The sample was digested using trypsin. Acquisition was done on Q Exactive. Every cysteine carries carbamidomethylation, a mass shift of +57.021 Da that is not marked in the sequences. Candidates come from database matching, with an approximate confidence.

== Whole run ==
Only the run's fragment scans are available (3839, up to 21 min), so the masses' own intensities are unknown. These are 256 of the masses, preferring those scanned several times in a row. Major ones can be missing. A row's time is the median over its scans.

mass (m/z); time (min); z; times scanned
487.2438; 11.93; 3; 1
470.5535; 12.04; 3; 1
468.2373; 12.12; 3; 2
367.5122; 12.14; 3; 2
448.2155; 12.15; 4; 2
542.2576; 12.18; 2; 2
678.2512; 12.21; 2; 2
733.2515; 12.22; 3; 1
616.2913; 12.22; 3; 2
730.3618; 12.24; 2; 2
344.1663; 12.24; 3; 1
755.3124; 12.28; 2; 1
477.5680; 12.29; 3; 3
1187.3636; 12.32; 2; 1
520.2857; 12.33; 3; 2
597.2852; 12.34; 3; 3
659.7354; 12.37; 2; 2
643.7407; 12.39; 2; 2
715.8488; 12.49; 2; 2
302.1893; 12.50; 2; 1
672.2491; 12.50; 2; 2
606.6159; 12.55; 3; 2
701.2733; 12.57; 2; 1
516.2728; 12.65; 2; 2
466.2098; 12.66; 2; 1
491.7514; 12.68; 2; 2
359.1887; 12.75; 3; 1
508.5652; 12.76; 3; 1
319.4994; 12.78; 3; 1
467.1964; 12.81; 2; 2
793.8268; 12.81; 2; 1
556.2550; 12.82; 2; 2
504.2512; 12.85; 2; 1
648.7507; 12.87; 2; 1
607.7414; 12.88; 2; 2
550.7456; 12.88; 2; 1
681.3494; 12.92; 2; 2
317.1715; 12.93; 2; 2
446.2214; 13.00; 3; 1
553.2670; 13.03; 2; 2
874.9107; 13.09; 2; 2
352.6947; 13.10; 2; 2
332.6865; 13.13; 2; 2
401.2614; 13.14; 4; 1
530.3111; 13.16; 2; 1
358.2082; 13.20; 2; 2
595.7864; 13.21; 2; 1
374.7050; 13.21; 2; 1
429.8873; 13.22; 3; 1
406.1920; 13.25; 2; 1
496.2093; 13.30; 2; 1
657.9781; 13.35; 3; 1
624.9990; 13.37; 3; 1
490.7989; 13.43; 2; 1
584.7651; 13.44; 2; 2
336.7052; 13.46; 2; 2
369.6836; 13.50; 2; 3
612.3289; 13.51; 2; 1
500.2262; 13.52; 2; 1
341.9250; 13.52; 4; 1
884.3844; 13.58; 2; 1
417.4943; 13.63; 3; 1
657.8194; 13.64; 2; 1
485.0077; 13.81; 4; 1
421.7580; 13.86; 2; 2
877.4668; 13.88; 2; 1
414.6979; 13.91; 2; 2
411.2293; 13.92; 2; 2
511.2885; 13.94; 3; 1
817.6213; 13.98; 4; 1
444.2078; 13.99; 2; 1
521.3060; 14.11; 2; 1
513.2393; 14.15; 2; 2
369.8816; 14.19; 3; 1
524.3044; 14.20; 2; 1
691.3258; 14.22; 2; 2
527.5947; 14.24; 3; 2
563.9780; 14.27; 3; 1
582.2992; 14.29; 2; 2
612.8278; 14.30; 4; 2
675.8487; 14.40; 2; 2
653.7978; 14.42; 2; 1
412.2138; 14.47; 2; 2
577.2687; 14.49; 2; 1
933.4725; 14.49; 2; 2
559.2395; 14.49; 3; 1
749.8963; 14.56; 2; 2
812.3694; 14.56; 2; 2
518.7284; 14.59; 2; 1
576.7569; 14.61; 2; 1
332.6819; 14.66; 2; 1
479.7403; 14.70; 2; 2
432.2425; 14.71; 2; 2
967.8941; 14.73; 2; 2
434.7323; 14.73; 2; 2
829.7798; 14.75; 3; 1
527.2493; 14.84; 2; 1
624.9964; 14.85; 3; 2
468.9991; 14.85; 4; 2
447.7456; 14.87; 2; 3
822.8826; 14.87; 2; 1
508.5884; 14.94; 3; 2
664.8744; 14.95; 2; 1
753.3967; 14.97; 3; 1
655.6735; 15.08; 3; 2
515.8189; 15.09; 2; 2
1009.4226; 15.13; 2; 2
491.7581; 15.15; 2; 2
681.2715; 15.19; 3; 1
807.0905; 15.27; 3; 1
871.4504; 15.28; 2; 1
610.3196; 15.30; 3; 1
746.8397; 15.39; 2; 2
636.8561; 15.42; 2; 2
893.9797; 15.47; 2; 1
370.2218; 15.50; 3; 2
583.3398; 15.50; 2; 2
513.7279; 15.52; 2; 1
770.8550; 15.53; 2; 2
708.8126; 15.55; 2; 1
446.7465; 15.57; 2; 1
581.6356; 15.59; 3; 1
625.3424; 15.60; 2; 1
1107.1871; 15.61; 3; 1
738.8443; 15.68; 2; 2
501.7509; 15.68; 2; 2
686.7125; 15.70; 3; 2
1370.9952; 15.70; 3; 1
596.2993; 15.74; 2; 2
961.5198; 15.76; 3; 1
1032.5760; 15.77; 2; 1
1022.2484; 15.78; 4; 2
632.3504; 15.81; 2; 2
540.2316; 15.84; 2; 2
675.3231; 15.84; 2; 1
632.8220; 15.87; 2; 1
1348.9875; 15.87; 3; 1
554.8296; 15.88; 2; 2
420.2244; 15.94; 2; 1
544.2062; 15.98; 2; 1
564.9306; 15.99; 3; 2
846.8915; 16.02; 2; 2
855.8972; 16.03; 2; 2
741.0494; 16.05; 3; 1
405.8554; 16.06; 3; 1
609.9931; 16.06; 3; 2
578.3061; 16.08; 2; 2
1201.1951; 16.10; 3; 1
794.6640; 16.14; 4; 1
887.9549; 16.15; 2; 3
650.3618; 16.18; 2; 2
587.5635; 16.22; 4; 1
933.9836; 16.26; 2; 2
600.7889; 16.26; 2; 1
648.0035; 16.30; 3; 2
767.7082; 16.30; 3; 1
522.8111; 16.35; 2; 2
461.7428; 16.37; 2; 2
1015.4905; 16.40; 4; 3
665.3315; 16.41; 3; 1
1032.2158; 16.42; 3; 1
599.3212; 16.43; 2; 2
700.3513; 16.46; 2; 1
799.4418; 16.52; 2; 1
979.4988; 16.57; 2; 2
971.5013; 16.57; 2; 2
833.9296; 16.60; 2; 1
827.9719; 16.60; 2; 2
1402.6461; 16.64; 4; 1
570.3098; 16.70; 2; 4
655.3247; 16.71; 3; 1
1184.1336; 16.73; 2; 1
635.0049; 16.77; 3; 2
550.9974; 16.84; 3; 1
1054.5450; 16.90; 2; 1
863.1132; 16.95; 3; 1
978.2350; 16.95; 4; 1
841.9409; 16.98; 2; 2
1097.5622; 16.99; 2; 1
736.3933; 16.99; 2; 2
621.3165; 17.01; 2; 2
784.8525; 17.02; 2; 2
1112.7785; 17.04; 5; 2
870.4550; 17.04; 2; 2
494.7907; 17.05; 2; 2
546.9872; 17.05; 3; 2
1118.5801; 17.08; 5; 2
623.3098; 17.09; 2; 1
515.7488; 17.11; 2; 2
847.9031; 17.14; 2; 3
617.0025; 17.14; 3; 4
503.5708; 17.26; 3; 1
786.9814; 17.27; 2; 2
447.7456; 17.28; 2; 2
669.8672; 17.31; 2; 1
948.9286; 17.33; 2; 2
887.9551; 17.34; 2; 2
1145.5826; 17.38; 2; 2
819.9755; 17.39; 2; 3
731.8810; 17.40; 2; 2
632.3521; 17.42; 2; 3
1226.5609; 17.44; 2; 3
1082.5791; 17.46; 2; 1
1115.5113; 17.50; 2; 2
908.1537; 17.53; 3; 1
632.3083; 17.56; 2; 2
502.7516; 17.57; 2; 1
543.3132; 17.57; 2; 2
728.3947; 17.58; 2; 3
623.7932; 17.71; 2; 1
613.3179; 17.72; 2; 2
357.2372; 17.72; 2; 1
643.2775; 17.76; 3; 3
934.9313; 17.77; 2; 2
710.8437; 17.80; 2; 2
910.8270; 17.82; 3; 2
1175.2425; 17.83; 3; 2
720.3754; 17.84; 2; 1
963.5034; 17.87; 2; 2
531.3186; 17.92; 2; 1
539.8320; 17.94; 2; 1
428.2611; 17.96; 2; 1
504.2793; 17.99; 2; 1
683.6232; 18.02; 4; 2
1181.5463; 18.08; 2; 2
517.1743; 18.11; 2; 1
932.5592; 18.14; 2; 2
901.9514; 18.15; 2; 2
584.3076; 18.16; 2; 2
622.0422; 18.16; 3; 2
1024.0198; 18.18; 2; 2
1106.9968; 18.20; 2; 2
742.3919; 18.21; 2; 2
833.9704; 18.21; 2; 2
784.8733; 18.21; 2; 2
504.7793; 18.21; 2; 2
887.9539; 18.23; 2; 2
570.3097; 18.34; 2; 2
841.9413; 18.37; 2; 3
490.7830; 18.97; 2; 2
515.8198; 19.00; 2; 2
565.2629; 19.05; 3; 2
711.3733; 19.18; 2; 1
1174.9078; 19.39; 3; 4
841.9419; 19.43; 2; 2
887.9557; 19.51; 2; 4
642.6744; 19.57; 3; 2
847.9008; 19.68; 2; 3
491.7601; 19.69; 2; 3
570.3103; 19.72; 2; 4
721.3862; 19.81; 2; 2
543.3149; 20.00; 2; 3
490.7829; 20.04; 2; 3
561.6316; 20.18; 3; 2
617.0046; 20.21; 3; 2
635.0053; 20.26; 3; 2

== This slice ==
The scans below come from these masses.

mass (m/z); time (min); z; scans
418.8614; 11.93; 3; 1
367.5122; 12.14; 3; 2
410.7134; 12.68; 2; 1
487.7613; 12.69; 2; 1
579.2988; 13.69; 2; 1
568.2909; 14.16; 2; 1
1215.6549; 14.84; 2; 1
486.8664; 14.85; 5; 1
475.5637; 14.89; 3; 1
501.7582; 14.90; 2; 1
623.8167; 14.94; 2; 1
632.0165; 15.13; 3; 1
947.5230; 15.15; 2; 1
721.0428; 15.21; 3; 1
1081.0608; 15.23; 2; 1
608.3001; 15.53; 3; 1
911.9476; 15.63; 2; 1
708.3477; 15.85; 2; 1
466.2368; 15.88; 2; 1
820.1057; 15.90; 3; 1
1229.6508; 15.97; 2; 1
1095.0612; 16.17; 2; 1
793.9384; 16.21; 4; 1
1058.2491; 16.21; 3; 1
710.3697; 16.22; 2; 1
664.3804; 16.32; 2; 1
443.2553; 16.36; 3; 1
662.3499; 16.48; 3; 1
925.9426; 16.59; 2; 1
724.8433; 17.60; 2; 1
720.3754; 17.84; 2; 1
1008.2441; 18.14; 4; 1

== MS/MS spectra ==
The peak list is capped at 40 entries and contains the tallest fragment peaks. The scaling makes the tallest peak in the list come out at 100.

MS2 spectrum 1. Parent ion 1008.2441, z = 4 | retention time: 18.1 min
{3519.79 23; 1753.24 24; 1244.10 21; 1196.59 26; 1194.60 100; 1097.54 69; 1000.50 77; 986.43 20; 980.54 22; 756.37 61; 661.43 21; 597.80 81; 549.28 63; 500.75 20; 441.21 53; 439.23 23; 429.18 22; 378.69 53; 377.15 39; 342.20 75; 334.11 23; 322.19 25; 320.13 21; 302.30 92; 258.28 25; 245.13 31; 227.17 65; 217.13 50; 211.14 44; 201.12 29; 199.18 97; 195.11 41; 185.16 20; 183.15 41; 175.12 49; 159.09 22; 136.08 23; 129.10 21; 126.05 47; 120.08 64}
Interpreted peaks: F immonium 120.08 | Y immonium 136.08 | y1 175.12 | int(PI-CO) 183.15 | int(PP) 195.11 | a2 199.18 | int(SL) 201.12 | int(PI) 211.14 | int(PF-CO) 217.13 | b2 227.17 | int(PF) 245.13 | int(DMS) 334.11 | b3 342.20 | y6++ 378.69 | y8++ 500.75 | y9++ 549.28 | y10++ 597.80 | y6 756.37 | y8 1000.50 | y9 1097.54 | y10 1194.60
Sequence: LLDMSPDTYFSLHAEKEDGTPISSSLPPPFPPCNLR via the M+1 peak
ID confidence: tentative
Close rivals: -

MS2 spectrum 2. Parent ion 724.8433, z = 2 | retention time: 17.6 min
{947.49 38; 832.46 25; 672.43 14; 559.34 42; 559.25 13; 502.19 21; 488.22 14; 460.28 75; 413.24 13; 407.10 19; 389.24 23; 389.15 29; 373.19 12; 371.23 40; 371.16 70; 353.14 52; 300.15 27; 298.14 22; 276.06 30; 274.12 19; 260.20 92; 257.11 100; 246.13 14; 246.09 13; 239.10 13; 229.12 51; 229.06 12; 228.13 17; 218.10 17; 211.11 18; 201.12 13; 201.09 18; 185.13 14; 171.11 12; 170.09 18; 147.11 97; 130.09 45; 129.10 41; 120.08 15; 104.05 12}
Interpreted peaks: M immonium 104.05 | y1-H2O 129.10 | y1-NH3 130.09 | y1 147.11 | int(VA) 171.11 | int(AE) 201.09 | int(NM-CO) 218.10 | int(LN) 228.13 | a2 229.12 | b2-H2O 239.10 | int(NM) 246.09 | int(CI-CO) 246.13 | b2 257.11 | y2 260.20 | int(CI) 274.12 | int(DC) 276.06 | int(VAE) 300.15 | b3-H2O 353.14 | b3 371.16 | y3-H2O 371.23 | int(CIV) 373.19 | int(DCI) 389.15 | y3 389.24 | int(MDC) 407.10 | int(IVAE) 413.24 | y4 460.28 | int(DCIV) 488.22 | b4 502.19 | y5 559.34 | y6 672.43 | y7 832.46 | y8 947.49
Sequence: (fo)-DLNMDCIVAEIK
ID confidence: fairly confident
Close rivals: -

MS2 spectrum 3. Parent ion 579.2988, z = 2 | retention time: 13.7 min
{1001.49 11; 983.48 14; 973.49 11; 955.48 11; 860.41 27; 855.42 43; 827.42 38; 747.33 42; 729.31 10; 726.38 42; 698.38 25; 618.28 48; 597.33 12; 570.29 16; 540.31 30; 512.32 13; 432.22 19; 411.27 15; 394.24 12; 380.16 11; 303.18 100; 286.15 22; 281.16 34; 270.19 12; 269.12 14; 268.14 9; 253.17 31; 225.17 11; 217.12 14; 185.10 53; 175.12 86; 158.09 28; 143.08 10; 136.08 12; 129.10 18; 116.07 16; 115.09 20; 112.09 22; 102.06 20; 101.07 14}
Interpreted peaks: Q immonium 101.07 | E immonium 102.06 | R-NH3 immonium 112.09 | y1-NH3 158.09 | y1 175.12 | b1 185.10 | a2 270.19 | b2-NH3 281.16 | y2-NH3 286.15 | y2 303.18 | b3-NH3 394.24 | b3 411.27 | y3 432.22 | a4 512.32 | b4 540.31 | prec-H2O++ 570.29 | b5 597.33 | y5 618.28 | a6 698.38 | b6 726.38 | y6-H2O 729.31 | y6 747.33 | a7 827.42 | b7 855.42 | y7 860.41 | y8-H2O 955.48 | y8 973.49 | b8 983.48
Sequence: (fo)-RLLEGEEQR
ID confidence: fairly confident
Close rivals: -

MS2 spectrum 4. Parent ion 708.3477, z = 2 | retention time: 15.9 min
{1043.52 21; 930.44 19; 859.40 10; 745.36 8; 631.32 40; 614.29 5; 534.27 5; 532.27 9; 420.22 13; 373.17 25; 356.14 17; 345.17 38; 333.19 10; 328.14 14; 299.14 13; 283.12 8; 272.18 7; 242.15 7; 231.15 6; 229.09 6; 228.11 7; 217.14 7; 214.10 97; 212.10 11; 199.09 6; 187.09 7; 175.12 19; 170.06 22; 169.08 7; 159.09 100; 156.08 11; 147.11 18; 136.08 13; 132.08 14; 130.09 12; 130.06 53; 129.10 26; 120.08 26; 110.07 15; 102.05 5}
Interpreted peaks: y1-H2O 129.10 | y1-NH3 130.09 | y1 147.11 | W immonium 159.09 | int(NP) 212.10 | int(NN) 229.09 | int(PNS) 299.14 | y2 333.19 | a2 345.17 | b2 373.17 | y3 420.22 | y4 534.27 | y5-NH3 614.29 | y5 631.32 | y6 745.36 | y7 859.40 | y8 930.44 | y9 1043.52
Sequence: WWLANNPNSWK
ID confidence: confident
Close rivals: -

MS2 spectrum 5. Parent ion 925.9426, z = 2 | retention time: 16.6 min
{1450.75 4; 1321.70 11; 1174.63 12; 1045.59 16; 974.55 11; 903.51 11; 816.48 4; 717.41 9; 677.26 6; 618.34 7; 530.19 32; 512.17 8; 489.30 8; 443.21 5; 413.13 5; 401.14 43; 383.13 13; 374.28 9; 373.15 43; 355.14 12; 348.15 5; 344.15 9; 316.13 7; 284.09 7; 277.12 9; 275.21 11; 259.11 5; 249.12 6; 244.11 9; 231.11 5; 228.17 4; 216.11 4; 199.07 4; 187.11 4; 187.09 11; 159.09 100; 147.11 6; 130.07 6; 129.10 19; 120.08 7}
Interpreted peaks: F immonium 120.08 | y1-H2O 129.10 | y1 147.11 | W immonium 159.09 | int(SV) 187.11 | int(GW-CO) 216.11 | int(VK) 228.17 | int(GW) 244.11 | int(EF-CO) 249.12 | int(EF-H2O) 259.11 | y2 275.21 | int(EF) 277.12 | int(WE) 316.13 | int(VED) 344.15 | int(FEA) 348.15 | a3 373.15 | y3 374.28 | b3-H2O 383.13 | b3 401.14 | int(VVED) 443.21 | y4 489.30 | b4-H2O 512.17 | b4 530.19 | y5 618.34 | b5 677.26 | y6 717.41 | y7 816.48 | y8 903.51 | y9 974.55 | y10 1045.59 | y11 1174.63 | y12 1321.70 | y13 1450.75
Sequence: (fo)-EGWEFEAASVVEDVKK
ID confidence: fairly confident
Close rivals: -

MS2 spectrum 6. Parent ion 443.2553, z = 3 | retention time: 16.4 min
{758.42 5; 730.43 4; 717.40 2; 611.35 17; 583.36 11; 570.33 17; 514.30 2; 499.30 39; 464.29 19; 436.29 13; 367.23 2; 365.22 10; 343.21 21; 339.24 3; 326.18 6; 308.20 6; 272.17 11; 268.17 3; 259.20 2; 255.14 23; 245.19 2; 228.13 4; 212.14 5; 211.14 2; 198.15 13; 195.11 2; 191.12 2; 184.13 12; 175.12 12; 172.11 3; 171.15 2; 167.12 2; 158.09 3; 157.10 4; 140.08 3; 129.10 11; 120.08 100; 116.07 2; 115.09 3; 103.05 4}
Interpreted peaks: F immonium 120.08 | int(GV-CO) 129.10 | int(GV) 157.10 | y1-NH3 158.09 | a2 167.12 | y1 175.12 | b2 195.11 | int(PL) 211.14 | int(AGV) 228.13 | y2-NH3 255.14 | int(PLG) 268.17 | y2 272.17 | b3 308.20 | y3-NH3 326.18 | y3 343.21 | b4 365.22 | int(PLGV) 367.23 | a5 436.29 | b5 464.29 | y5 499.30 | int(PLGVF) 514.30 | y6 570.33 | a6 583.36 | b6 611.35 | y7 717.40 | a7 730.43 | b7 758.42
Sequence: PPLGVFFAGVAPR
ID confidence: confident
Close rivals: -

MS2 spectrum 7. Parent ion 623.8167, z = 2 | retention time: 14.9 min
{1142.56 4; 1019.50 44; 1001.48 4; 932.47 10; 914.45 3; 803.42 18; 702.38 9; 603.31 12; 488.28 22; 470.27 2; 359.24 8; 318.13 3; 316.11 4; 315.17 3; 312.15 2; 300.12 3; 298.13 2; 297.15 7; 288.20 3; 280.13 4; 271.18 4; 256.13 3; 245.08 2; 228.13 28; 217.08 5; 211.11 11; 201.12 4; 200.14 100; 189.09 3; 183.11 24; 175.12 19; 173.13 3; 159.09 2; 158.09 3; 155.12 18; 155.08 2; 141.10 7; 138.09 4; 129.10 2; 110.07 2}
Interpreted peaks: y1-NH3 158.09 | int(LS-CO) 173.13 | y1 175.12 | int(LS-H2O) 183.11 | int(SE-CO) 189.09 | a2 200.14 | int(LS) 201.12 | b2-NH3 211.11 | int(SE) 217.08 | b2 228.13 | int(DE) 245.08 | y2-NH3 271.18 | y2 288.20 | b3-H2O 297.15 | int(SET-H2O) 300.12 | b3 315.17 | int(DEA) 316.11 | int(SET) 318.13 | y3 359.24 | y4-H2O 470.27 | y4 488.28 | y5 603.31 | y6 702.38 | y7 803.42 | y8-H2O 914.45 | y8 932.47 | y9-H2O 1001.48 | y9 1019.50
Sequence: NLSETVDEALR
ID confidence: confident
Close rivals: -

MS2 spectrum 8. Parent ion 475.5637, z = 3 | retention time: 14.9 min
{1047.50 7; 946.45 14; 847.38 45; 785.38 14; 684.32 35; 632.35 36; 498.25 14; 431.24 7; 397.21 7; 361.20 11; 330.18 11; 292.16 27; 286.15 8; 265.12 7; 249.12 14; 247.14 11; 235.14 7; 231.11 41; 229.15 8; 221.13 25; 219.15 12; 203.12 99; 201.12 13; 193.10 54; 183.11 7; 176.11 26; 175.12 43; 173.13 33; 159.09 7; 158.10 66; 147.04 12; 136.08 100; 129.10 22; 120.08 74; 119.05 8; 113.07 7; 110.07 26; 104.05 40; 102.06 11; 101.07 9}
Interpreted peaks: E immonium 102.06 | M immonium 104.05 | H immonium 110.07 | F immonium 120.08 | Y immonium 136.08 | W immonium 159.09 | int(TV-CO) 173.13 | y1 175.12 | int(TV-H2O) 183.11 | int(TV) 201.12 | a2 203.12 | int(VF-CO) 219.15 | int(FT-CO) 221.13 | b2 231.11 | int(VF) 247.14 | int(FT) 249.12 | y2 361.20 | y3 498.25 | y5 684.32 | y6 847.38 | y7 946.45 | y8 1047.50
Sequence: MVFTVYGEHWR
ID confidence: confident
Close rivals: -

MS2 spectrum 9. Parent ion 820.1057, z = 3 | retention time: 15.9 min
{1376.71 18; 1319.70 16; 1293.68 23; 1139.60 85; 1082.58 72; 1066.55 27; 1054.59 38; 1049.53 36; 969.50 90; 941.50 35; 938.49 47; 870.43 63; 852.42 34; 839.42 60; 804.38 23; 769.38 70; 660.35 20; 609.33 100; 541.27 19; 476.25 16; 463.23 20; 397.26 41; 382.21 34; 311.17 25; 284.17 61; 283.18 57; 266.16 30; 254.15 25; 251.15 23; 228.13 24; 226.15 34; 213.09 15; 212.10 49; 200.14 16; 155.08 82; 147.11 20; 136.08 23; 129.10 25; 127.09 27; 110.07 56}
Interpreted peaks: H immonium 110.07 | int(GP-CO) 127.09 | y1-H2O 129.10 | y1 147.11 | int(GP) 155.08 | int(VQ-CO) 200.14 | int(GPG) 212.10 | int(PD) 213.09 | int(VQ) 228.13 | int(LH) 251.15 | int(PGV) 254.15 | y2-H2O 266.16 | y2 284.17 | int(GPGV) 311.17 | int(PGVQ) 382.21 | y3 397.26 | int(PDLH) 463.23 | b8-H2O++ 476.25 | b4 541.27 | y5 609.33 | y12++ 660.35 | b6 769.38 | y7 839.42 | b7-H2O 852.42 | b7 870.43 | y8 938.49 | a8 941.50 | b8 969.50 | y9-NH3 1049.53 | a9 1054.59 | y9 1066.55 | b9 1082.58 | b10 1139.60 | b12 1293.68 | y12 1319.70 | y13 1376.71
Sequence: (fo)-LRNELDTVLGPGVQVTEPDLHK
ID confidence: tentative
Close rivals: (fo)-LRNEIDTVLGPGVQVTEPDLHK (tentative)
These differ only by I and L, which have the same mass.

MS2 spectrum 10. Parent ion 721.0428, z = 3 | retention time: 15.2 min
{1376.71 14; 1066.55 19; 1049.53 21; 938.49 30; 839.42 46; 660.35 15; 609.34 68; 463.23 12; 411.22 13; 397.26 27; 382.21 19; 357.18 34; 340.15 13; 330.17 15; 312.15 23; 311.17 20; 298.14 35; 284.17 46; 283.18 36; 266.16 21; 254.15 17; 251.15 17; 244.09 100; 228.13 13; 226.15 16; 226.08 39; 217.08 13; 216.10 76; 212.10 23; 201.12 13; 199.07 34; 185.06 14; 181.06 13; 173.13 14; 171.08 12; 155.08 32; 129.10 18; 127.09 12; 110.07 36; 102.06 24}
Interpreted peaks: E immonium 102.06 | H immonium 110.07 | int(GP-CO) 127.09 | y1-H2O 129.10 | int(GP) 155.08 | int(TV-CO) 173.13 | int(DT-H2O) 199.07 | int(TV) 201.12 | int(GPG) 212.10 | a2 216.10 | int(DT) 217.08 | b2-H2O 226.08 | int(VQ) 228.13 | b2 244.09 | int(LH) 251.15 | int(PGV) 254.15 | y2-H2O 266.16 | y2 284.17 | int(GPGV) 311.17 | int(LDT-H2O) 312.15 | int(LDT) 330.17 | b3-NH3 340.15 | b3 357.18 | int(PGVQ) 382.21 | y3 397.26 | int(PDLH) 463.23 | y5 609.34 | y12++ 660.35 | y7 839.42 | y8 938.49 | y9-NH3 1049.53 | y9 1066.55 | y13 1376.71
Sequence: NELDTVLGPGVQVTEPDLHK
ID confidence: tentative
Close rivals: NEIDTVLGPGVQVTEPDLHK (tentative)
These differ only by I and L, which have the same mass.

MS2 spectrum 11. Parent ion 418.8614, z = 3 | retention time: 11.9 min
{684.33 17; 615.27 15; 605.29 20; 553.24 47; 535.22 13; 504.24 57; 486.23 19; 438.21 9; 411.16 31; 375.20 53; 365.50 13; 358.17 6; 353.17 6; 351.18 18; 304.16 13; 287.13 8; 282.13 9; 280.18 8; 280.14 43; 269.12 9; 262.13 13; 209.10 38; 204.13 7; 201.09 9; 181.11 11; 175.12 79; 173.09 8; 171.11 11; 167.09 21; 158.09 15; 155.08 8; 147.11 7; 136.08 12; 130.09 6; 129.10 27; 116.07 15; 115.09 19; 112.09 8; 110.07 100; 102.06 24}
Interpreted peaks: E immonium 102.06 | H immonium 110.07 | R-NH3 immonium 112.09 | a2 115.09 | y1-NH3 158.09 | int(EA-CO) 173.09 | y1 175.12 | int(AH-CO) 181.11 | int(EA) 201.09 | int(AH) 209.10 | b3-H2O 262.13 | b3 280.14 | y2-NH3 287.13 | y2 304.16 | b4 351.18 | y3-NH3 358.17 | y3 375.20 | int(HASD) 411.16 | b5 438.21 | y4-H2O 486.23 | y4 504.24 | b6-H2O 535.22 | b6 553.24 | y5 605.29 | y6-H2O 684.33
Sequence: AAHASDPTEAER
ID confidence: confident
Close rivals: -

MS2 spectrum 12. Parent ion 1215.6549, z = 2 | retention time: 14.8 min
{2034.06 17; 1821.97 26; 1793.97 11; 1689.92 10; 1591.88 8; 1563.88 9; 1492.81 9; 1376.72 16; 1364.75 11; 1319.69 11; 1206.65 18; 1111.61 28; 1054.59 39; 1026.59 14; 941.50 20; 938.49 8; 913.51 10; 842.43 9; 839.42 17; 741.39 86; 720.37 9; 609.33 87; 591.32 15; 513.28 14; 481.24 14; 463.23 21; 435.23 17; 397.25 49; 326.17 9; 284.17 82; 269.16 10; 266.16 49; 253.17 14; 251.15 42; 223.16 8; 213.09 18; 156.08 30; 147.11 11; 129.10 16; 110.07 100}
Interpreted peaks: H immonium 110.07 | y1-H2O 129.10 | y1 147.11 | int(PD) 213.09 | int(LH-CO) 223.16 | int(LH) 251.15 | b2-NH3 253.17 | y2-H2O 266.16 | y2 284.17 | int(PDL) 326.17 | y3 397.25 | int(PDLH) 463.23 | b4 513.28 | y5-H2O 591.32 | y5 609.33 | y6-H2O 720.37 | b6 741.39 | y7 839.42 | b7 842.43 | a8 913.51 | y8 938.49 | b8 941.50 | a9 1026.59 | b9 1054.59 | b10 1111.61 | prec-H2O++ 1206.65 | y12 1319.69 | b13 1364.75 | y13 1376.72 | b14 1492.81 | a15 1563.88 | b15 1591.88 | y16 1689.92 | a17 1793.97 | b17 1821.97 | b19 2034.06
Sequence: LRNELDTVLGPGVQVTEPDLHK
ID confidence: tentative
Close rivals: LRNEIDTVLGPGVQVTEPDLHK (tentative)
These differ only by I and L, which have the same mass.

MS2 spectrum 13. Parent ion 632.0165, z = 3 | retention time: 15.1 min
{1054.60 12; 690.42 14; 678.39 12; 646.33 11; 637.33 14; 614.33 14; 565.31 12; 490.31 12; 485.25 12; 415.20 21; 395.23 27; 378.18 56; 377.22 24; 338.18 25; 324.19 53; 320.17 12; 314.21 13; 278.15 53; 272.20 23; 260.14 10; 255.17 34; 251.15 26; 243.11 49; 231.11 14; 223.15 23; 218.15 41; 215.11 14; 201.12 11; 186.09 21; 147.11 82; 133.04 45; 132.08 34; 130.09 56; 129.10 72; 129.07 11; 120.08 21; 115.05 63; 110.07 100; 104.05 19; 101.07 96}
Interpreted peaks: Q immonium 101.07 | M immonium 104.05 | H immonium 110.07 | b2 115.05 | F immonium 120.08 | y1-H2O 129.10 | y1-NH3 130.09 | y1 147.11 | int(GQ) 186.09 | int(SL) 201.12 | a3 215.11 | int(LH-CO) 223.15 | b3 243.11 | int(LH) 251.15 | y2-H2O 260.14 | y2 278.15 | int(SII) 314.21 | int(SLH-H2O) 320.17 | int(SLH) 338.18 | y3 377.22 | int(FSLH) 485.25 | y4 490.31 | b12-H2O++ 637.33 | b12++ 646.33 | y6 690.42 | y9 1054.60
Sequence: GGQFSLHILNHSIIVMK
ID confidence: confident
Close rivals: -

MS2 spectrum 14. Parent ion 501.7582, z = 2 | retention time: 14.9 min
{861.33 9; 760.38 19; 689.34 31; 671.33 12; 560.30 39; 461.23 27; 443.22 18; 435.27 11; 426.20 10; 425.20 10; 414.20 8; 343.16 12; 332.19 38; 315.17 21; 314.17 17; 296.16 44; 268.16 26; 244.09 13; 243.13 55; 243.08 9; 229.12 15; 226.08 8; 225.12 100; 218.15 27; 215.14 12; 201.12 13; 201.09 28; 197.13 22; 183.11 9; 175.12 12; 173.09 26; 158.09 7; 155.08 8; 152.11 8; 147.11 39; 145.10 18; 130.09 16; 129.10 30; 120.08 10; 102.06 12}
Interpreted peaks: E immonium 102.06 | y1-H2O 129.10 | y1-NH3 130.09 | int(TA-CO) 145.10 | y1 147.11 | int(TA-H2O) 155.08 | int(TA) 173.09 | int(AE) 201.09 | y2-NH3 201.12 | a2 215.14 | y2 218.15 | b2-H2O 225.12 | int(EN-H2O) 226.08 | int(EV) 229.12 | b2 243.13 | int(EN) 244.09 | b3-H2O 296.16 | b3 314.17 | y3-NH3 315.17 | y3 332.19 | int(VEN) 343.16 | int(VENA) 414.20 | b4-H2O 425.20 | y4-H2O 443.22 | y4 461.23 | y5 560.30 | y6 689.34 | y7 760.38
Sequence: (fo)-LTAEVENAK
ID confidence: fairly confident
Close rivals: -

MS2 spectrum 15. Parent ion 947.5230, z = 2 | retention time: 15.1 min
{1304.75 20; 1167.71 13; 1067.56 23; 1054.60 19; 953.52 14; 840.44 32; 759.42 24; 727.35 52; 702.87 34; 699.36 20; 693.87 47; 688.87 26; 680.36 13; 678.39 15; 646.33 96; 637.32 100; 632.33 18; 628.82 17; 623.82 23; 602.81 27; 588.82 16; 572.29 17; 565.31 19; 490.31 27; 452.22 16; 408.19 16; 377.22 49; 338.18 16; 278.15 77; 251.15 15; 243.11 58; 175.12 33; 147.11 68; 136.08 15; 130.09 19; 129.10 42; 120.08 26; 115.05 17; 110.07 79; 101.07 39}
The same neutral mass as scan 13, at another charge and at about the same time. Recurring here: that scan's b2, b3, b12++, y1, y2, y3, y4 and y9.
Interpreted peaks: Q immonium 101.07 | H immonium 110.07 | b2 115.05 | F immonium 120.08 | y1-H2O 129.10 | y1-NH3 130.09 | y1 147.11 | b3 243.11 | int(LH) 251.15 | y2 278.15 | int(SLH) 338.18 | y3 377.22 | int(LNHS) 452.22 | y4 490.31 | b6-H2O 572.29 | b11++ 602.81 | b12-H2O++ 637.32 | b12++ 646.33 | b13-H2O++ 693.87 | a7 699.36 | b13++ 702.87 | b7 727.35 | b14++ 759.42 | b8 840.44 | b9 953.52 | y9 1054.60 | b10 1067.56 | y11 1304.75
Sequence: GGQFSLHILNHSIIVMK
ID confidence: confident
Close rivals: -

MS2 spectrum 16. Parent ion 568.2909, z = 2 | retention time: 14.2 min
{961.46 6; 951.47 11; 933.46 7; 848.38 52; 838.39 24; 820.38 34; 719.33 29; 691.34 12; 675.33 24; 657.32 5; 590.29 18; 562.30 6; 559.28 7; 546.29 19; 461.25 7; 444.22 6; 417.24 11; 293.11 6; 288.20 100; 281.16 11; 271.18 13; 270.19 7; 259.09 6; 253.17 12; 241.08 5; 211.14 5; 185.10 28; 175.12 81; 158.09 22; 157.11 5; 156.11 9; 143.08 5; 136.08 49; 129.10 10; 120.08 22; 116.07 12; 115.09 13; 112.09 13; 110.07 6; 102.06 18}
Interpreted peaks: E immonium 102.06 | R-NH3 immonium 112.09 | Y immonium 136.08 | a1 157.11 | y1-NH3 158.09 | y1 175.12 | b1 185.10 | int(EE-H2O) 241.08 | int(EE) 259.09 | a2 270.19 | y2-NH3 271.18 | b2-NH3 281.16 | y2 288.20 | int(YE) 293.11 | y3 417.24 | b3-NH3 444.22 | b3 461.25 | y4 546.29 | prec-H2O++ 559.28 | a4 562.30 | b4 590.29 | y5-H2O 657.32 | y5 675.33 | a5 691.34 | b5 719.33 | y6-H2O 820.38 | y6 838.39 | b6 848.38 | y7-H2O 933.46 | y7 951.47 | b7 961.46
Sequence: (fo)-RLYEEEIR
ID confidence: fairly confident
Close rivals: -

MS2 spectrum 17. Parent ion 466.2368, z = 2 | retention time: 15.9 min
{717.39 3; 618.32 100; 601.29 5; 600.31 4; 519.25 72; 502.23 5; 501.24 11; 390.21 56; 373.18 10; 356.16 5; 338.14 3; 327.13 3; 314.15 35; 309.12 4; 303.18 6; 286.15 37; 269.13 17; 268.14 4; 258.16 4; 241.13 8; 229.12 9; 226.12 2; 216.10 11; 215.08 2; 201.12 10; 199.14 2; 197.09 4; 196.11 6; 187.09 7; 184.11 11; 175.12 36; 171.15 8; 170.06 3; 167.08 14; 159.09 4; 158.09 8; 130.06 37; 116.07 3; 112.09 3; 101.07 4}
Interpreted peaks: Q immonium 101.07 | R-NH3 immonium 112.09 | y1-NH3 158.09 | W immonium 159.09 | int(VV-CO) 171.15 | y1 175.12 | a1 187.09 | int(VV) 199.14 | int(VE-CO) 201.12 | b1 215.08 | int(SQ) 216.10 | int(VE) 229.12 | a2 286.15 | y2 303.18 | b2 314.15 | y3-NH3 373.18 | y3 390.21 | y4-H2O 501.24 | y4-NH3 502.23 | y4 519.25 | y5-H2O 600.31 | y5-NH3 601.29 | y5 618.32 | y6 717.39
Sequence: (fo)-WVVESQR
ID confidence: fairly confident
Close rivals: -

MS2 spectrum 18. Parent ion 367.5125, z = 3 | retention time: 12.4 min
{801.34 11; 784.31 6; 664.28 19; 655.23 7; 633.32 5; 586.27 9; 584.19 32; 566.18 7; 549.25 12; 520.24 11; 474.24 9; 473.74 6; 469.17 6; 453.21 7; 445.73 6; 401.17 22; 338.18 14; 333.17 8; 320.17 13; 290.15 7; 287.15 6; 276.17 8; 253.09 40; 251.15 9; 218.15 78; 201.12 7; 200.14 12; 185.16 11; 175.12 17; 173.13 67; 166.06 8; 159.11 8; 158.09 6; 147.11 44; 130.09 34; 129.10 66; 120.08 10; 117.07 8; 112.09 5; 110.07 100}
Interpreted peaks: H immonium 110.07 | y1-H2O 129.10 | y1-NH3 130.09 | y1 147.11 | a2 159.11 | y2-H2O 200.14 | y2-NH3 201.12 | y2 218.15 | int(IH) 251.15 | int(HD) 253.09 | int(SIH-H2O) 320.17 | y3 333.17 | int(SIH) 338.18 | y7++ 401.17 | int(SIHD) 453.21 | int(HDSE) 469.17 | y5 549.25 | y6 664.28 | y7-NH3 784.31 | y7 801.34
Sequence: VSIHDSEDAK
ID confidence: confident
Close rivals: -

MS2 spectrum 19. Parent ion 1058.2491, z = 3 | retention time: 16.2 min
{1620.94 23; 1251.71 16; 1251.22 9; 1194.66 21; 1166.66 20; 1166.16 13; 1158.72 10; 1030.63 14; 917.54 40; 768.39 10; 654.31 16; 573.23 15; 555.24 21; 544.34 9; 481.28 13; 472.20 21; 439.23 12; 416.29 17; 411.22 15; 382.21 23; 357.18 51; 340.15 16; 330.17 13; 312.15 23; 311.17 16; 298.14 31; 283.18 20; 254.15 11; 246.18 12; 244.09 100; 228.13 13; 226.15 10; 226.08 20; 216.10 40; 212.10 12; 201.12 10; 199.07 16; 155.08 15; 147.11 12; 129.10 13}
Interpreted peaks: y1-H2O 129.10 | y1 147.11 | int(GP) 155.08 | int(TV) 201.12 | int(GPG) 212.10 | a2 216.10 | b2-H2O 226.08 | int(VQ) 228.13 | b2 244.09 | y2 246.18 | int(PGV) 254.15 | int(GPGV) 311.17 | int(LDT-H2O) 312.15 | int(LDT) 330.17 | b3-NH3 340.15 | b3 357.18 | int(PGVQ) 382.21 | y4 416.29 | b4 472.20 | int(PGVQV) 481.28 | y5 544.34 | b5-H2O 555.24 | b6-H2O 654.31 | y8 917.54 | y9 1030.63 | y10 1158.72 | y21++ 1166.16 | y21++ iso1 1166.66 | y22++ 1194.66 | y23++ 1251.22 | y23++ iso1 1251.71 | y14 1620.94
Sequence: NELDTVLGPGVQVTEPDLHKLPYLQAVVK
ID confidence: tentative
Close rivals: NEIDTVLGPGVQVTEPDLHKLPYLQAVVK (tentative)
These differ only by I and L, which have the same mass.

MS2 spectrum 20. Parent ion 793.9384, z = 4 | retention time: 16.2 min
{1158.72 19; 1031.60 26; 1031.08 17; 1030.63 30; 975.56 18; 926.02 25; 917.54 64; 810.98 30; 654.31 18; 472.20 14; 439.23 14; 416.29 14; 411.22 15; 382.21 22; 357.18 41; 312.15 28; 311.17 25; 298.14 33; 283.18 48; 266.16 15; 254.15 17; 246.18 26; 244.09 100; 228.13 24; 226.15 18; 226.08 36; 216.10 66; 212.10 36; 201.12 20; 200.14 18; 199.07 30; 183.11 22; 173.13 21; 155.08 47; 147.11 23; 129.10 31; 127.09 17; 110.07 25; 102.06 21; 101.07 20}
Interpreted peaks: Q immonium 101.07 | E immonium 102.06 | H immonium 110.07 | int(GP-CO) 127.09 | y1-H2O 129.10 | y1 147.11 | int(GP) 155.08 | y3++ 173.13 | int(TV-H2O) 183.11 | int(VQ-CO) 200.14 | int(TV) 201.12 | int(GPG) 212.10 | a2 216.10 | b2-H2O 226.08 | int(VQ) 228.13 | b2 244.09 | y2 246.18 | int(PGV) 254.15 | int(HK) 266.16 | int(GPGV) 311.17 | b3 357.18 | int(PGVQ) 382.21 | y4 416.29 | b4 472.20 | b6-H2O 654.31 | y14++ 810.98 | y8 917.54 | y16++ 926.02 | y17++ 975.56 | y9 1030.63 | y18-NH3++ 1031.08 | y10 1158.72
Sequence: NELDTVLGPGVQVTEPDLHKLPYLQAVVK
ID confidence: tentative
Close rivals: NEIDTVLGPGVQVTEPDLHKLPYLQAVVK (tentative)
These differ only by I and L, which have the same mass.

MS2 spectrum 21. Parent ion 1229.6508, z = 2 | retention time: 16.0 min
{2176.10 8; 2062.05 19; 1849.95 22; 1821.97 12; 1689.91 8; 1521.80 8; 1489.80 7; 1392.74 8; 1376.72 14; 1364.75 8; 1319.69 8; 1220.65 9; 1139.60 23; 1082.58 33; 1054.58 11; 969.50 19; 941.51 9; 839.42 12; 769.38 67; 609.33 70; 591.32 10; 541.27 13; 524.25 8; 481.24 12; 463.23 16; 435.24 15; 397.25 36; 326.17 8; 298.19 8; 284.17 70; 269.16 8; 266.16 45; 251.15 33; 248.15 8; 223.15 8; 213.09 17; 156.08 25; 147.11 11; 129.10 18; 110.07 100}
Interpreted peaks: H immonium 110.07 | y1-H2O 129.10 | y1 147.11 | int(PD) 213.09 | int(LH-CO) 223.15 | int(LH) 251.15 | y2-H2O 266.16 | y2 284.17 | b2 298.19 | int(PDL) 326.17 | y3 397.25 | int(PDLH) 463.23 | b4-NH3 524.25 | b4 541.27 | y5-H2O 591.32 | y5 609.33 | b6 769.38 | y7 839.42 | a8 941.51 | b8 969.50 | a9 1054.58 | b9 1082.58 | b10 1139.60 | prec-H2O++ 1220.65 | y12 1319.69 | a13 1364.75 | y13 1376.72 | b13 1392.74 | y14 1489.80 | y16 1689.91 | a17 1821.97 | b17 1849.95 | b19 2062.05
Sequence: (fo)-LRNELDTVLGPGVQVTEPDLHK
ID confidence: tentative
Close rivals: (fo)-LRNEIDTVLGPGVQVTEPDLHK (tentative)
These differ only by I and L, which have the same mass.

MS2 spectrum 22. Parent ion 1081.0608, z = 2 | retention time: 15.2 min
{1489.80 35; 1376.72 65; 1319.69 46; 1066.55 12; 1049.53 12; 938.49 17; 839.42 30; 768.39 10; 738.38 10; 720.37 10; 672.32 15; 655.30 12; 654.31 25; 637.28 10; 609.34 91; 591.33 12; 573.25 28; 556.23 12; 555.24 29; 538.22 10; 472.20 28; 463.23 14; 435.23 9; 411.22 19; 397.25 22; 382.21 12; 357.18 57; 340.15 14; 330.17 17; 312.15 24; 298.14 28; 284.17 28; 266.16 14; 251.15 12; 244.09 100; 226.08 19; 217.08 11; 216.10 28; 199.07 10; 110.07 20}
Interpreted peaks: H immonium 110.07 | int(DT-H2O) 199.07 | a2 216.10 | int(DT) 217.08 | b2-H2O 226.08 | b2 244.09 | int(LH) 251.15 | y2-H2O 266.16 | y2 284.17 | int(LDT-H2O) 312.15 | int(LDT) 330.17 | b3-NH3 340.15 | b3 357.18 | int(PGVQ) 382.21 | y3 397.25 | int(PDLH) 463.23 | b4 472.20 | b5-H2O 555.24 | b5 573.25 | y5-H2O 591.33 | y5 609.34 | b6-H2O 654.31 | b6 672.32 | y6-H2O 720.37 | y6 738.38 | y7 839.42 | y8 938.49 | y9-NH3 1049.53 | y9 1066.55 | y12 1319.69 | y13 1376.72 | y14 1489.80
Sequence: NELDTVLGPGVQVTEPDLHK
ID confidence: tentative
Close rivals: NEIDTVLGPGVQVTEPDLHK (tentative)
These differ only by I and L, which have the same mass.

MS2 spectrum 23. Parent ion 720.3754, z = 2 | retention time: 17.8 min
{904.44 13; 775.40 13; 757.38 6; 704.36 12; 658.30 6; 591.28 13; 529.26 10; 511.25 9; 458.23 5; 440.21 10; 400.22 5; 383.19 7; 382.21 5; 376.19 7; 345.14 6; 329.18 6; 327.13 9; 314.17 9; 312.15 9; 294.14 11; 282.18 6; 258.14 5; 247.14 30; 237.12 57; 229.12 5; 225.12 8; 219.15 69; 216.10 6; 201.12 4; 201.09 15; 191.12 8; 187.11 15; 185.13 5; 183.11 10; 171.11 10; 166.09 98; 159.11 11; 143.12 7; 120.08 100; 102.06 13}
Interpreted peaks: E immonium 102.06 | F immonium 120.08 | int(VA-CO) 143.12 | int(SV-CO) 159.11 | y1 166.09 | int(VA) 171.11 | int(LS-H2O) 183.11 | int(AL) 185.13 | int(SV) 187.11 | int(AE) 201.09 | int(LS) 201.12 | int(SGA) 216.10 | a2 219.15 | int(VE) 229.12 | y2 237.12 | b2 247.14 | int(SVA) 258.14 | int(LAE) 314.17 | int(SGAL) 329.18 | int(ESGA) 345.14 | b3 376.19 | b6 591.28 | b7 704.36 | b8-H2O 757.38 | b8 775.40 | b9 904.44
Sequence: FVESGALAELSVAF
ID confidence: confident
Close rivals: -

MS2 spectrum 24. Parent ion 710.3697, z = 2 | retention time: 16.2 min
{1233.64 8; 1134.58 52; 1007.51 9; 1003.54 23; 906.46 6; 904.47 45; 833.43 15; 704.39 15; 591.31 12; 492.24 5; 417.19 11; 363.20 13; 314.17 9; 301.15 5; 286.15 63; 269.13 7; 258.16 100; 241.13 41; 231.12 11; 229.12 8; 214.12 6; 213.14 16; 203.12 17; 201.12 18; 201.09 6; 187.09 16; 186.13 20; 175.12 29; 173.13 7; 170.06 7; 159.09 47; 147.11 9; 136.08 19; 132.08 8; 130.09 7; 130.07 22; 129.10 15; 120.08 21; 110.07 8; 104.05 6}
Interpreted peaks: M immonium 104.05 | W immonium 159.09 | y1 175.12 | int(AE) 201.09 | int(VE-CO) 201.12 | int(VM-CO) 203.12 | int(VE) 229.12 | int(VM) 231.12 | a2 258.16 | b2 286.15 | int(AEL) 314.17 | y3 363.20 | b3 417.19 | y4 492.24 | y5 591.31 | y6 704.39 | y7 833.43 | y8 904.47 | y9 1003.54 | y10 1134.58 | y11 1233.64
Sequence: WVMVAELVETSR
ID confidence: confident
Close rivals: -

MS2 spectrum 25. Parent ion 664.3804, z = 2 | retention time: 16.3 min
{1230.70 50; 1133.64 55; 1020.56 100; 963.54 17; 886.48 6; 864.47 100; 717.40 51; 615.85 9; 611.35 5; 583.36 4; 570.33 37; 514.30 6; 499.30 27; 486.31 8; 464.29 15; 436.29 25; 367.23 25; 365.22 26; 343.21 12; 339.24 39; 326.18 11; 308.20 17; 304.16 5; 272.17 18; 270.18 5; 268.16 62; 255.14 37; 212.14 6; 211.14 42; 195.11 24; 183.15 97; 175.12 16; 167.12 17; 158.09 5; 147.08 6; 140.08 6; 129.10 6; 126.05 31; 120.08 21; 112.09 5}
The same neutral mass as scan 6, at another charge and at about the same time. Recurring here: that scan's b5, b6, y1, y2, y3, y5, y6 and y7.
Interpreted peaks: R-NH3 immonium 112.09 | F immonium 120.08 | y1-NH3 158.09 | a2 167.12 | y1 175.12 | int(PL-CO) 183.15 | b2 195.11 | int(PL) 211.14 | y2-NH3 255.14 | int(PLG) 268.16 | int(LGV) 270.18 | y2 272.17 | int(GVF) 304.16 | b3 308.20 | y3-NH3 326.18 | y3 343.21 | b4 365.22 | int(PLGV) 367.23 | a5 436.29 | b5 464.29 | y5 499.30 | int(PLGVF) 514.30 | y6 570.33 | a6 583.36 | b6 611.35 | y12++ 615.85 | y7 717.40 | y8 864.47 | b9 886.48 | y9 963.54 | y10 1020.56 | y11 1133.64 | y12 1230.70
Sequence: PPLGVFFAGVAPR
ID confidence: confident
Close rivals: -

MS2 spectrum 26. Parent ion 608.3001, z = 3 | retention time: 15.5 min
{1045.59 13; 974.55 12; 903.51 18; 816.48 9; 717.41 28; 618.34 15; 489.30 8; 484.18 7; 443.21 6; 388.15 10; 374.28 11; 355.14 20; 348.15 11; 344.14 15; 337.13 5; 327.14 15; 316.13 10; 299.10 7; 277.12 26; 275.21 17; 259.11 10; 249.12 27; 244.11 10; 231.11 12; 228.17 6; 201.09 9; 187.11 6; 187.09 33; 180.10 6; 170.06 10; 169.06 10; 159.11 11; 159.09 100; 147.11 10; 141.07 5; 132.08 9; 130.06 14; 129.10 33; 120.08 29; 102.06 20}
Against scan 5, the neutral mass is about 27.99 Da lighter. The peaks in common include scan 5's y3, y4, y5, y6, y7, y8, y9 and y10.
Interpreted peaks: a1 102.06 | F immonium 120.08 | y1-H2O 129.10 | y1 147.11 | W immonium 159.09 | int(SV-CO) 159.11 | b2-H2O 169.06 | int(SV) 187.11 | int(EA) 201.09 | int(VK) 228.17 | int(GW) 244.11 | int(EF-CO) 249.12 | int(EF-H2O) 259.11 | y2 275.21 | int(EF) 277.12 | int(WE) 316.13 | int(VED) 344.14 | int(FEA) 348.15 | b3-H2O 355.14 | y3 374.28 | int(VVED) 443.21 | b4-H2O 484.18 | y4 489.30 | y5 618.34 | y6 717.41 | y7 816.48 | y8 903.51 | y9 974.55 | y10 1045.59
Sequence: EGWEFEAASVVEDVKK
ID confidence: confident
Close rivals: -

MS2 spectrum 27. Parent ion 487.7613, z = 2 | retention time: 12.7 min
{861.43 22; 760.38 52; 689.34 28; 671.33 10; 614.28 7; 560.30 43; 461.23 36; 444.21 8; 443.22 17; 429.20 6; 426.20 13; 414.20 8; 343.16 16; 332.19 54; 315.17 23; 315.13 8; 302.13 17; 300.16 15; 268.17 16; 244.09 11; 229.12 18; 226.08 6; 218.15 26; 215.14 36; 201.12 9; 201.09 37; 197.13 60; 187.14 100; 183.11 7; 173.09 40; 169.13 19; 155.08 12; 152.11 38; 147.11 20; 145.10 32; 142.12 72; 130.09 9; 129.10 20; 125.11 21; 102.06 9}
Relative to scan 14, the neutral mass is about 27.99 Da lighter. Shared peaks include scan 14's y1, y2, y3, y4, y5, y6 and y7. Shifted by that mass: scan 14's b2 to 215.14.
Interpreted peaks: E immonium 102.06 | y1-H2O 129.10 | y1-NH3 130.09 | int(TA-CO) 145.10 | y1 147.11 | int(TA-H2O) 155.08 | int(TA) 173.09 | a2 187.14 | b2-H2O 197.13 | int(AE) 201.09 | y2-NH3 201.12 | b2 215.14 | y2 218.15 | int(EN-H2O) 226.08 | int(EV) 229.12 | int(EN) 244.09 | b3-H2O 268.17 | int(AEV) 300.16 | int(TAE) 302.13 | int(ENA) 315.13 | y3-NH3 315.17 | y3 332.19 | int(VEN) 343.16 | int(VENA) 414.20 | int(AEVE) 429.20 | y4-H2O 443.22 | y4 461.23 | y5 560.30 | y6-H2O 671.33 | y6 689.34 | y7 760.38 | y8 861.43
Sequence: LTAEVENAK
ID confidence: confident
Close rivals: -

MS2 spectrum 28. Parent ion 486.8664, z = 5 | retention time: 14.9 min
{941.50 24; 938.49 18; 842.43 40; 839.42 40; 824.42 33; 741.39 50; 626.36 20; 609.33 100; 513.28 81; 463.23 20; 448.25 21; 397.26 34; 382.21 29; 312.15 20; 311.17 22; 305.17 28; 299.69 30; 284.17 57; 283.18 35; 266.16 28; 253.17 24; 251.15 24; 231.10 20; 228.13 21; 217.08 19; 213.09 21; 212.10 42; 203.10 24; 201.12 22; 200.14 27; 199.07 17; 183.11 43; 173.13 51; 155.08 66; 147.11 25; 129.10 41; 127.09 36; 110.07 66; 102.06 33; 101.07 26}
Interpreted peaks: Q immonium 101.07 | E immonium 102.06 | H immonium 110.07 | b2-NH3++ 127.09 | y1-H2O 129.10 | y1 147.11 | int(GP) 155.08 | int(TV-CO) 173.13 | int(TV-H2O) 183.11 | int(DT-H2O) 199.07 | int(VQ-CO) 200.14 | int(TV) 201.12 | int(TE-CO) 203.10 | int(GPG) 212.10 | int(PD) 213.09 | int(DT) 217.08 | int(VQ) 228.13 | int(TE) 231.10 | int(LH) 251.15 | b2-NH3 253.17 | y2-H2O 266.16 | y2 284.17 | y5++ 305.17 | int(GPGV) 311.17 | int(PGVQ) 382.21 | y3 397.26 | int(PDLH) 463.23 | b4 513.28 | y5 609.33 | b5 626.36 | b6 741.39 | b7-H2O 824.42 | y7 839.42 | b7 842.43 | y8 938.49 | b8 941.50
Sequence: LRNELDTVLGPGVQVTEPDLHK
ID confidence: tentative
Close rivals: LRNEIDTVLGPGVQVTEPDLHK (tentative)
These differ only by I and L, which have the same mass.

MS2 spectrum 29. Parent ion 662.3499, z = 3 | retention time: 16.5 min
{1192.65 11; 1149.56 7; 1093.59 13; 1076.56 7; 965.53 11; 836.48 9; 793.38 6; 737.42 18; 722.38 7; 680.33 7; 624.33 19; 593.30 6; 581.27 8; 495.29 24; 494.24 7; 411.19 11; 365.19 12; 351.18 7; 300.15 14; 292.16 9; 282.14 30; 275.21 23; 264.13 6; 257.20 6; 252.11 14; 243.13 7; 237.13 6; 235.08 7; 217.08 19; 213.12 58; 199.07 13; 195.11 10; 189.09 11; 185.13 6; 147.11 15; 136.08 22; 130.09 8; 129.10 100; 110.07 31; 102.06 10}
Interpreted peaks: E immonium 102.06 | H immonium 110.07 | y1-H2O 129.10 | y1-NH3 130.09 | Y immonium 136.08 | y1 147.11 | a2 185.13 | int(SE-CO) 189.09 | b2-H2O 195.11 | int(SE-H2O) 199.07 | b2 213.12 | int(SE) 217.08 | int(HV) 237.13 | int(EL) 243.13 | int(NH) 252.11 | y2-H2O 257.20 | y2 275.21 | b3-H2O 282.14 | int(YK) 292.16 | b3 300.15 | int(NHV) 351.18 | int(LNH) 365.19 | b4-H2O 411.19 | int(ELNH) 494.24 | y4 495.29 | y5 624.33 | y12++ 722.38 | y6 737.42 | b7 793.38 | y7 836.48 | y8 965.53 | y9-NH3 1076.56 | y9 1093.59 | y10 1192.65
Sequence: (fo)-LASELNHVQEVLEGYKK
ID confidence: fairly confident
Close rivals: -

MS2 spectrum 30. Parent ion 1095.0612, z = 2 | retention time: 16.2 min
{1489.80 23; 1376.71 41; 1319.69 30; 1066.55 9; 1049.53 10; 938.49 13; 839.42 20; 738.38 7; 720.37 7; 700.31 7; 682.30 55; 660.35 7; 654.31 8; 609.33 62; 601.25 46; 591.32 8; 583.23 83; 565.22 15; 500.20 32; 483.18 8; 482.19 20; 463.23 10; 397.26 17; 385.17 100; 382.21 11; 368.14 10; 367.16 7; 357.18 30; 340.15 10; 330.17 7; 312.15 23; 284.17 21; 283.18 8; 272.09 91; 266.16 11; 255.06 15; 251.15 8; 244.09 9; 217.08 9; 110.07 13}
Interpreted peaks: H immonium 110.07 | int(DT) 217.08 | a2 244.09 | int(LH) 251.15 | b2-NH3 255.06 | y2-H2O 266.16 | b2 272.09 | y2 284.17 | int(LDT-H2O) 312.15 | int(LDT) 330.17 | a3 357.18 | b3-H2O 367.16 | b3-NH3 368.14 | int(PGVQ) 382.21 | b3 385.17 | y3 397.26 | int(PDLH) 463.23 | b4-H2O 482.19 | b4 500.20 | b5-H2O 583.23 | y5-H2O 591.32 | b5 601.25 | y5 609.33 | y12++ 660.35 | b6-H2O 682.30 | b6 700.31 | y6-H2O 720.37 | y6 738.38 | y7 839.42 | y8 938.49 | y9-NH3 1049.53 | y9 1066.55 | y12 1319.69 | y13 1376.71 | y14 1489.80
Sequence: (fo)-NELDTVLGPGVQVTEPDLHK
ID confidence: tentative
Close rivals: (fo)-NEIDTVLGPGVQVTEPDLHK (tentative)
These differ only by I and L, which have the same mass.

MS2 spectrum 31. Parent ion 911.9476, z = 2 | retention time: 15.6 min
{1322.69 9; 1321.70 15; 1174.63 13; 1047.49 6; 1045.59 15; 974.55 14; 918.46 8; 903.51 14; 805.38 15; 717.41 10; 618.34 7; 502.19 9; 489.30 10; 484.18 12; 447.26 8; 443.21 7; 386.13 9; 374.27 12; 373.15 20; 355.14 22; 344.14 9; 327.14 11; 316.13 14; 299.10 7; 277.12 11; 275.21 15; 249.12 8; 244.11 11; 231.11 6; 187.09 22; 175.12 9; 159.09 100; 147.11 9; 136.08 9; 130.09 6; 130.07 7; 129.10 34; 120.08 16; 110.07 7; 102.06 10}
Same neutral mass as scan 26, at another charge and at about the same time. Shared peaks include that scan's y2, y3, y4, y5, y6, y8, y9 and y10.
Interpreted peaks: a1 102.06 | F immonium 120.08 | y1-H2O 129.10 | y1-NH3 130.09 | y1 147.11 | W immonium 159.09 | int(GW) 244.11 | int(EF-CO) 249.12 | y2 275.21 | int(EF) 277.12 | int(WE) 316.13 | int(VED) 344.14 | b3-H2O 355.14 | b3 373.15 | y3 374.27 | int(VVED) 443.21 | b4-H2O 484.18 | y4 489.30 | b4 502.19 | y5 618.34 | y6 717.41 | y8 903.51 | y9 974.55 | y10 1045.59 | y11 1174.63 | y12 1321.70
Sequence: EGWEFEAASVVEDVKK
ID confidence: confident
Close rivals: -

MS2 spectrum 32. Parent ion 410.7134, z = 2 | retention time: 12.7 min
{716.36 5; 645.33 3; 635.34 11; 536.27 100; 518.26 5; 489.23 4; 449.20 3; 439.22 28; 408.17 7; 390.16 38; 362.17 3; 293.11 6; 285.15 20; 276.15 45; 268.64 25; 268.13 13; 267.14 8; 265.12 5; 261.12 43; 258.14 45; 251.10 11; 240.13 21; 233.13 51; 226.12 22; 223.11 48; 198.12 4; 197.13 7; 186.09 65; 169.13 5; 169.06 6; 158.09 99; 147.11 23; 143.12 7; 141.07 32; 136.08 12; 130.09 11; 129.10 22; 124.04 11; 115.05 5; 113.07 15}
Interpreted peaks: y1-H2O 129.10 | y1-NH3 130.09 | Y immonium 136.08 | y1 147.11 | a2 158.09 | b2-NH3 169.06 | int(VP-CO) 169.13 | b2 186.09 | int(VP) 197.13 | int(PY-CO) 233.13 | y2-H2O 258.14 | int(PY) 261.12 | int(YE-CO) 265.12 | b3-H2O 267.14 | b3-NH3 268.13 | y4++ 268.64 | y2 276.15 | b3 285.15 | int(YE) 293.11 | int(PYE) 390.16 | y3 439.22 | int(VPYE) 489.23 | y4-H2O 518.26 | y4 536.27 | y5 635.34
Sequence: NAVPYEK
ID confidence: confident
Close rivals: -

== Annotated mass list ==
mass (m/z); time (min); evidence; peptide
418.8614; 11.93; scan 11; AAHASDPTEAER
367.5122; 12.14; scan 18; VSIHDSEDAK
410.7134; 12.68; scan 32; NAVPYEK
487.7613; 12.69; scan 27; LTAEVENAK
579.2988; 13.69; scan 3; (fo)-RLLEGEEQR
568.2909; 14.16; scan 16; (fo)-RLYEEEIR
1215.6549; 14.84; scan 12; LRNELDTVLGPGVQVTEPDLHK (I or L uncertain)
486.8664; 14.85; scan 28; LRNELDTVLGPGVQVTEPDLHK (I or L uncertain)
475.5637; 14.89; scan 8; MVFTVYGEHWR
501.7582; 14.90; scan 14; (fo)-LTAEVENAK
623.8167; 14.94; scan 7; NLSETVDEALR
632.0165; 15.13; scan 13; GGQFSLHILNHSIIVMK
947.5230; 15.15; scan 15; GGQFSLHILNHSIIVMK
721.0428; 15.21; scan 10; NELDTVLGPGVQVTEPDLHK (I or L uncertain)
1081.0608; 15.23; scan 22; NELDTVLGPGVQVTEPDLHK (I or L uncertain)
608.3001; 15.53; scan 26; EGWEFEAASVVEDVKK
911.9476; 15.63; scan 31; EGWEFEAASVVEDVKK
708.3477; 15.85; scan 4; WWLANNPNSWK
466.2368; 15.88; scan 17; (fo)-WVVESQR
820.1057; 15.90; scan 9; (fo)-LRNELDTVLGPGVQVTEPDLHK (only a guess)
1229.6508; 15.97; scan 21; (fo)-LRNELDTVLGPGVQVTEPDLHK (I or L uncertain)
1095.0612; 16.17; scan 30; (fo)-NELDTVLGPGVQVTEPDLHK (I or L uncertain)
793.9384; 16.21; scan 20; NELDTVLGPGVQVTEPDLHKLPYLQAVVK (I or L uncertain)
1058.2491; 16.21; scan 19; NELDTVLGPGVQVTEPDLHKLPYLQAVVK (I or L uncertain)
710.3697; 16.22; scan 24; WVMVAELVETSR
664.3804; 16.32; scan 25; PPLGVFFAGVAPR
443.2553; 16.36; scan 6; PPLGVFFAGVAPR
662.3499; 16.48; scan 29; (fo)-LASELNHVQEVLEGYKK
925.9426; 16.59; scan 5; (fo)-EGWEFEAASVVEDVKK
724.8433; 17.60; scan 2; (fo)-DLNMDCIVAEIK
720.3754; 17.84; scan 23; FVESGALAELSVAF
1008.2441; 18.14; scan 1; LLDMSPDTYFSLHAEKEDGTPISSSLPPPFPPCNLR via the M+1 peak (uncertain)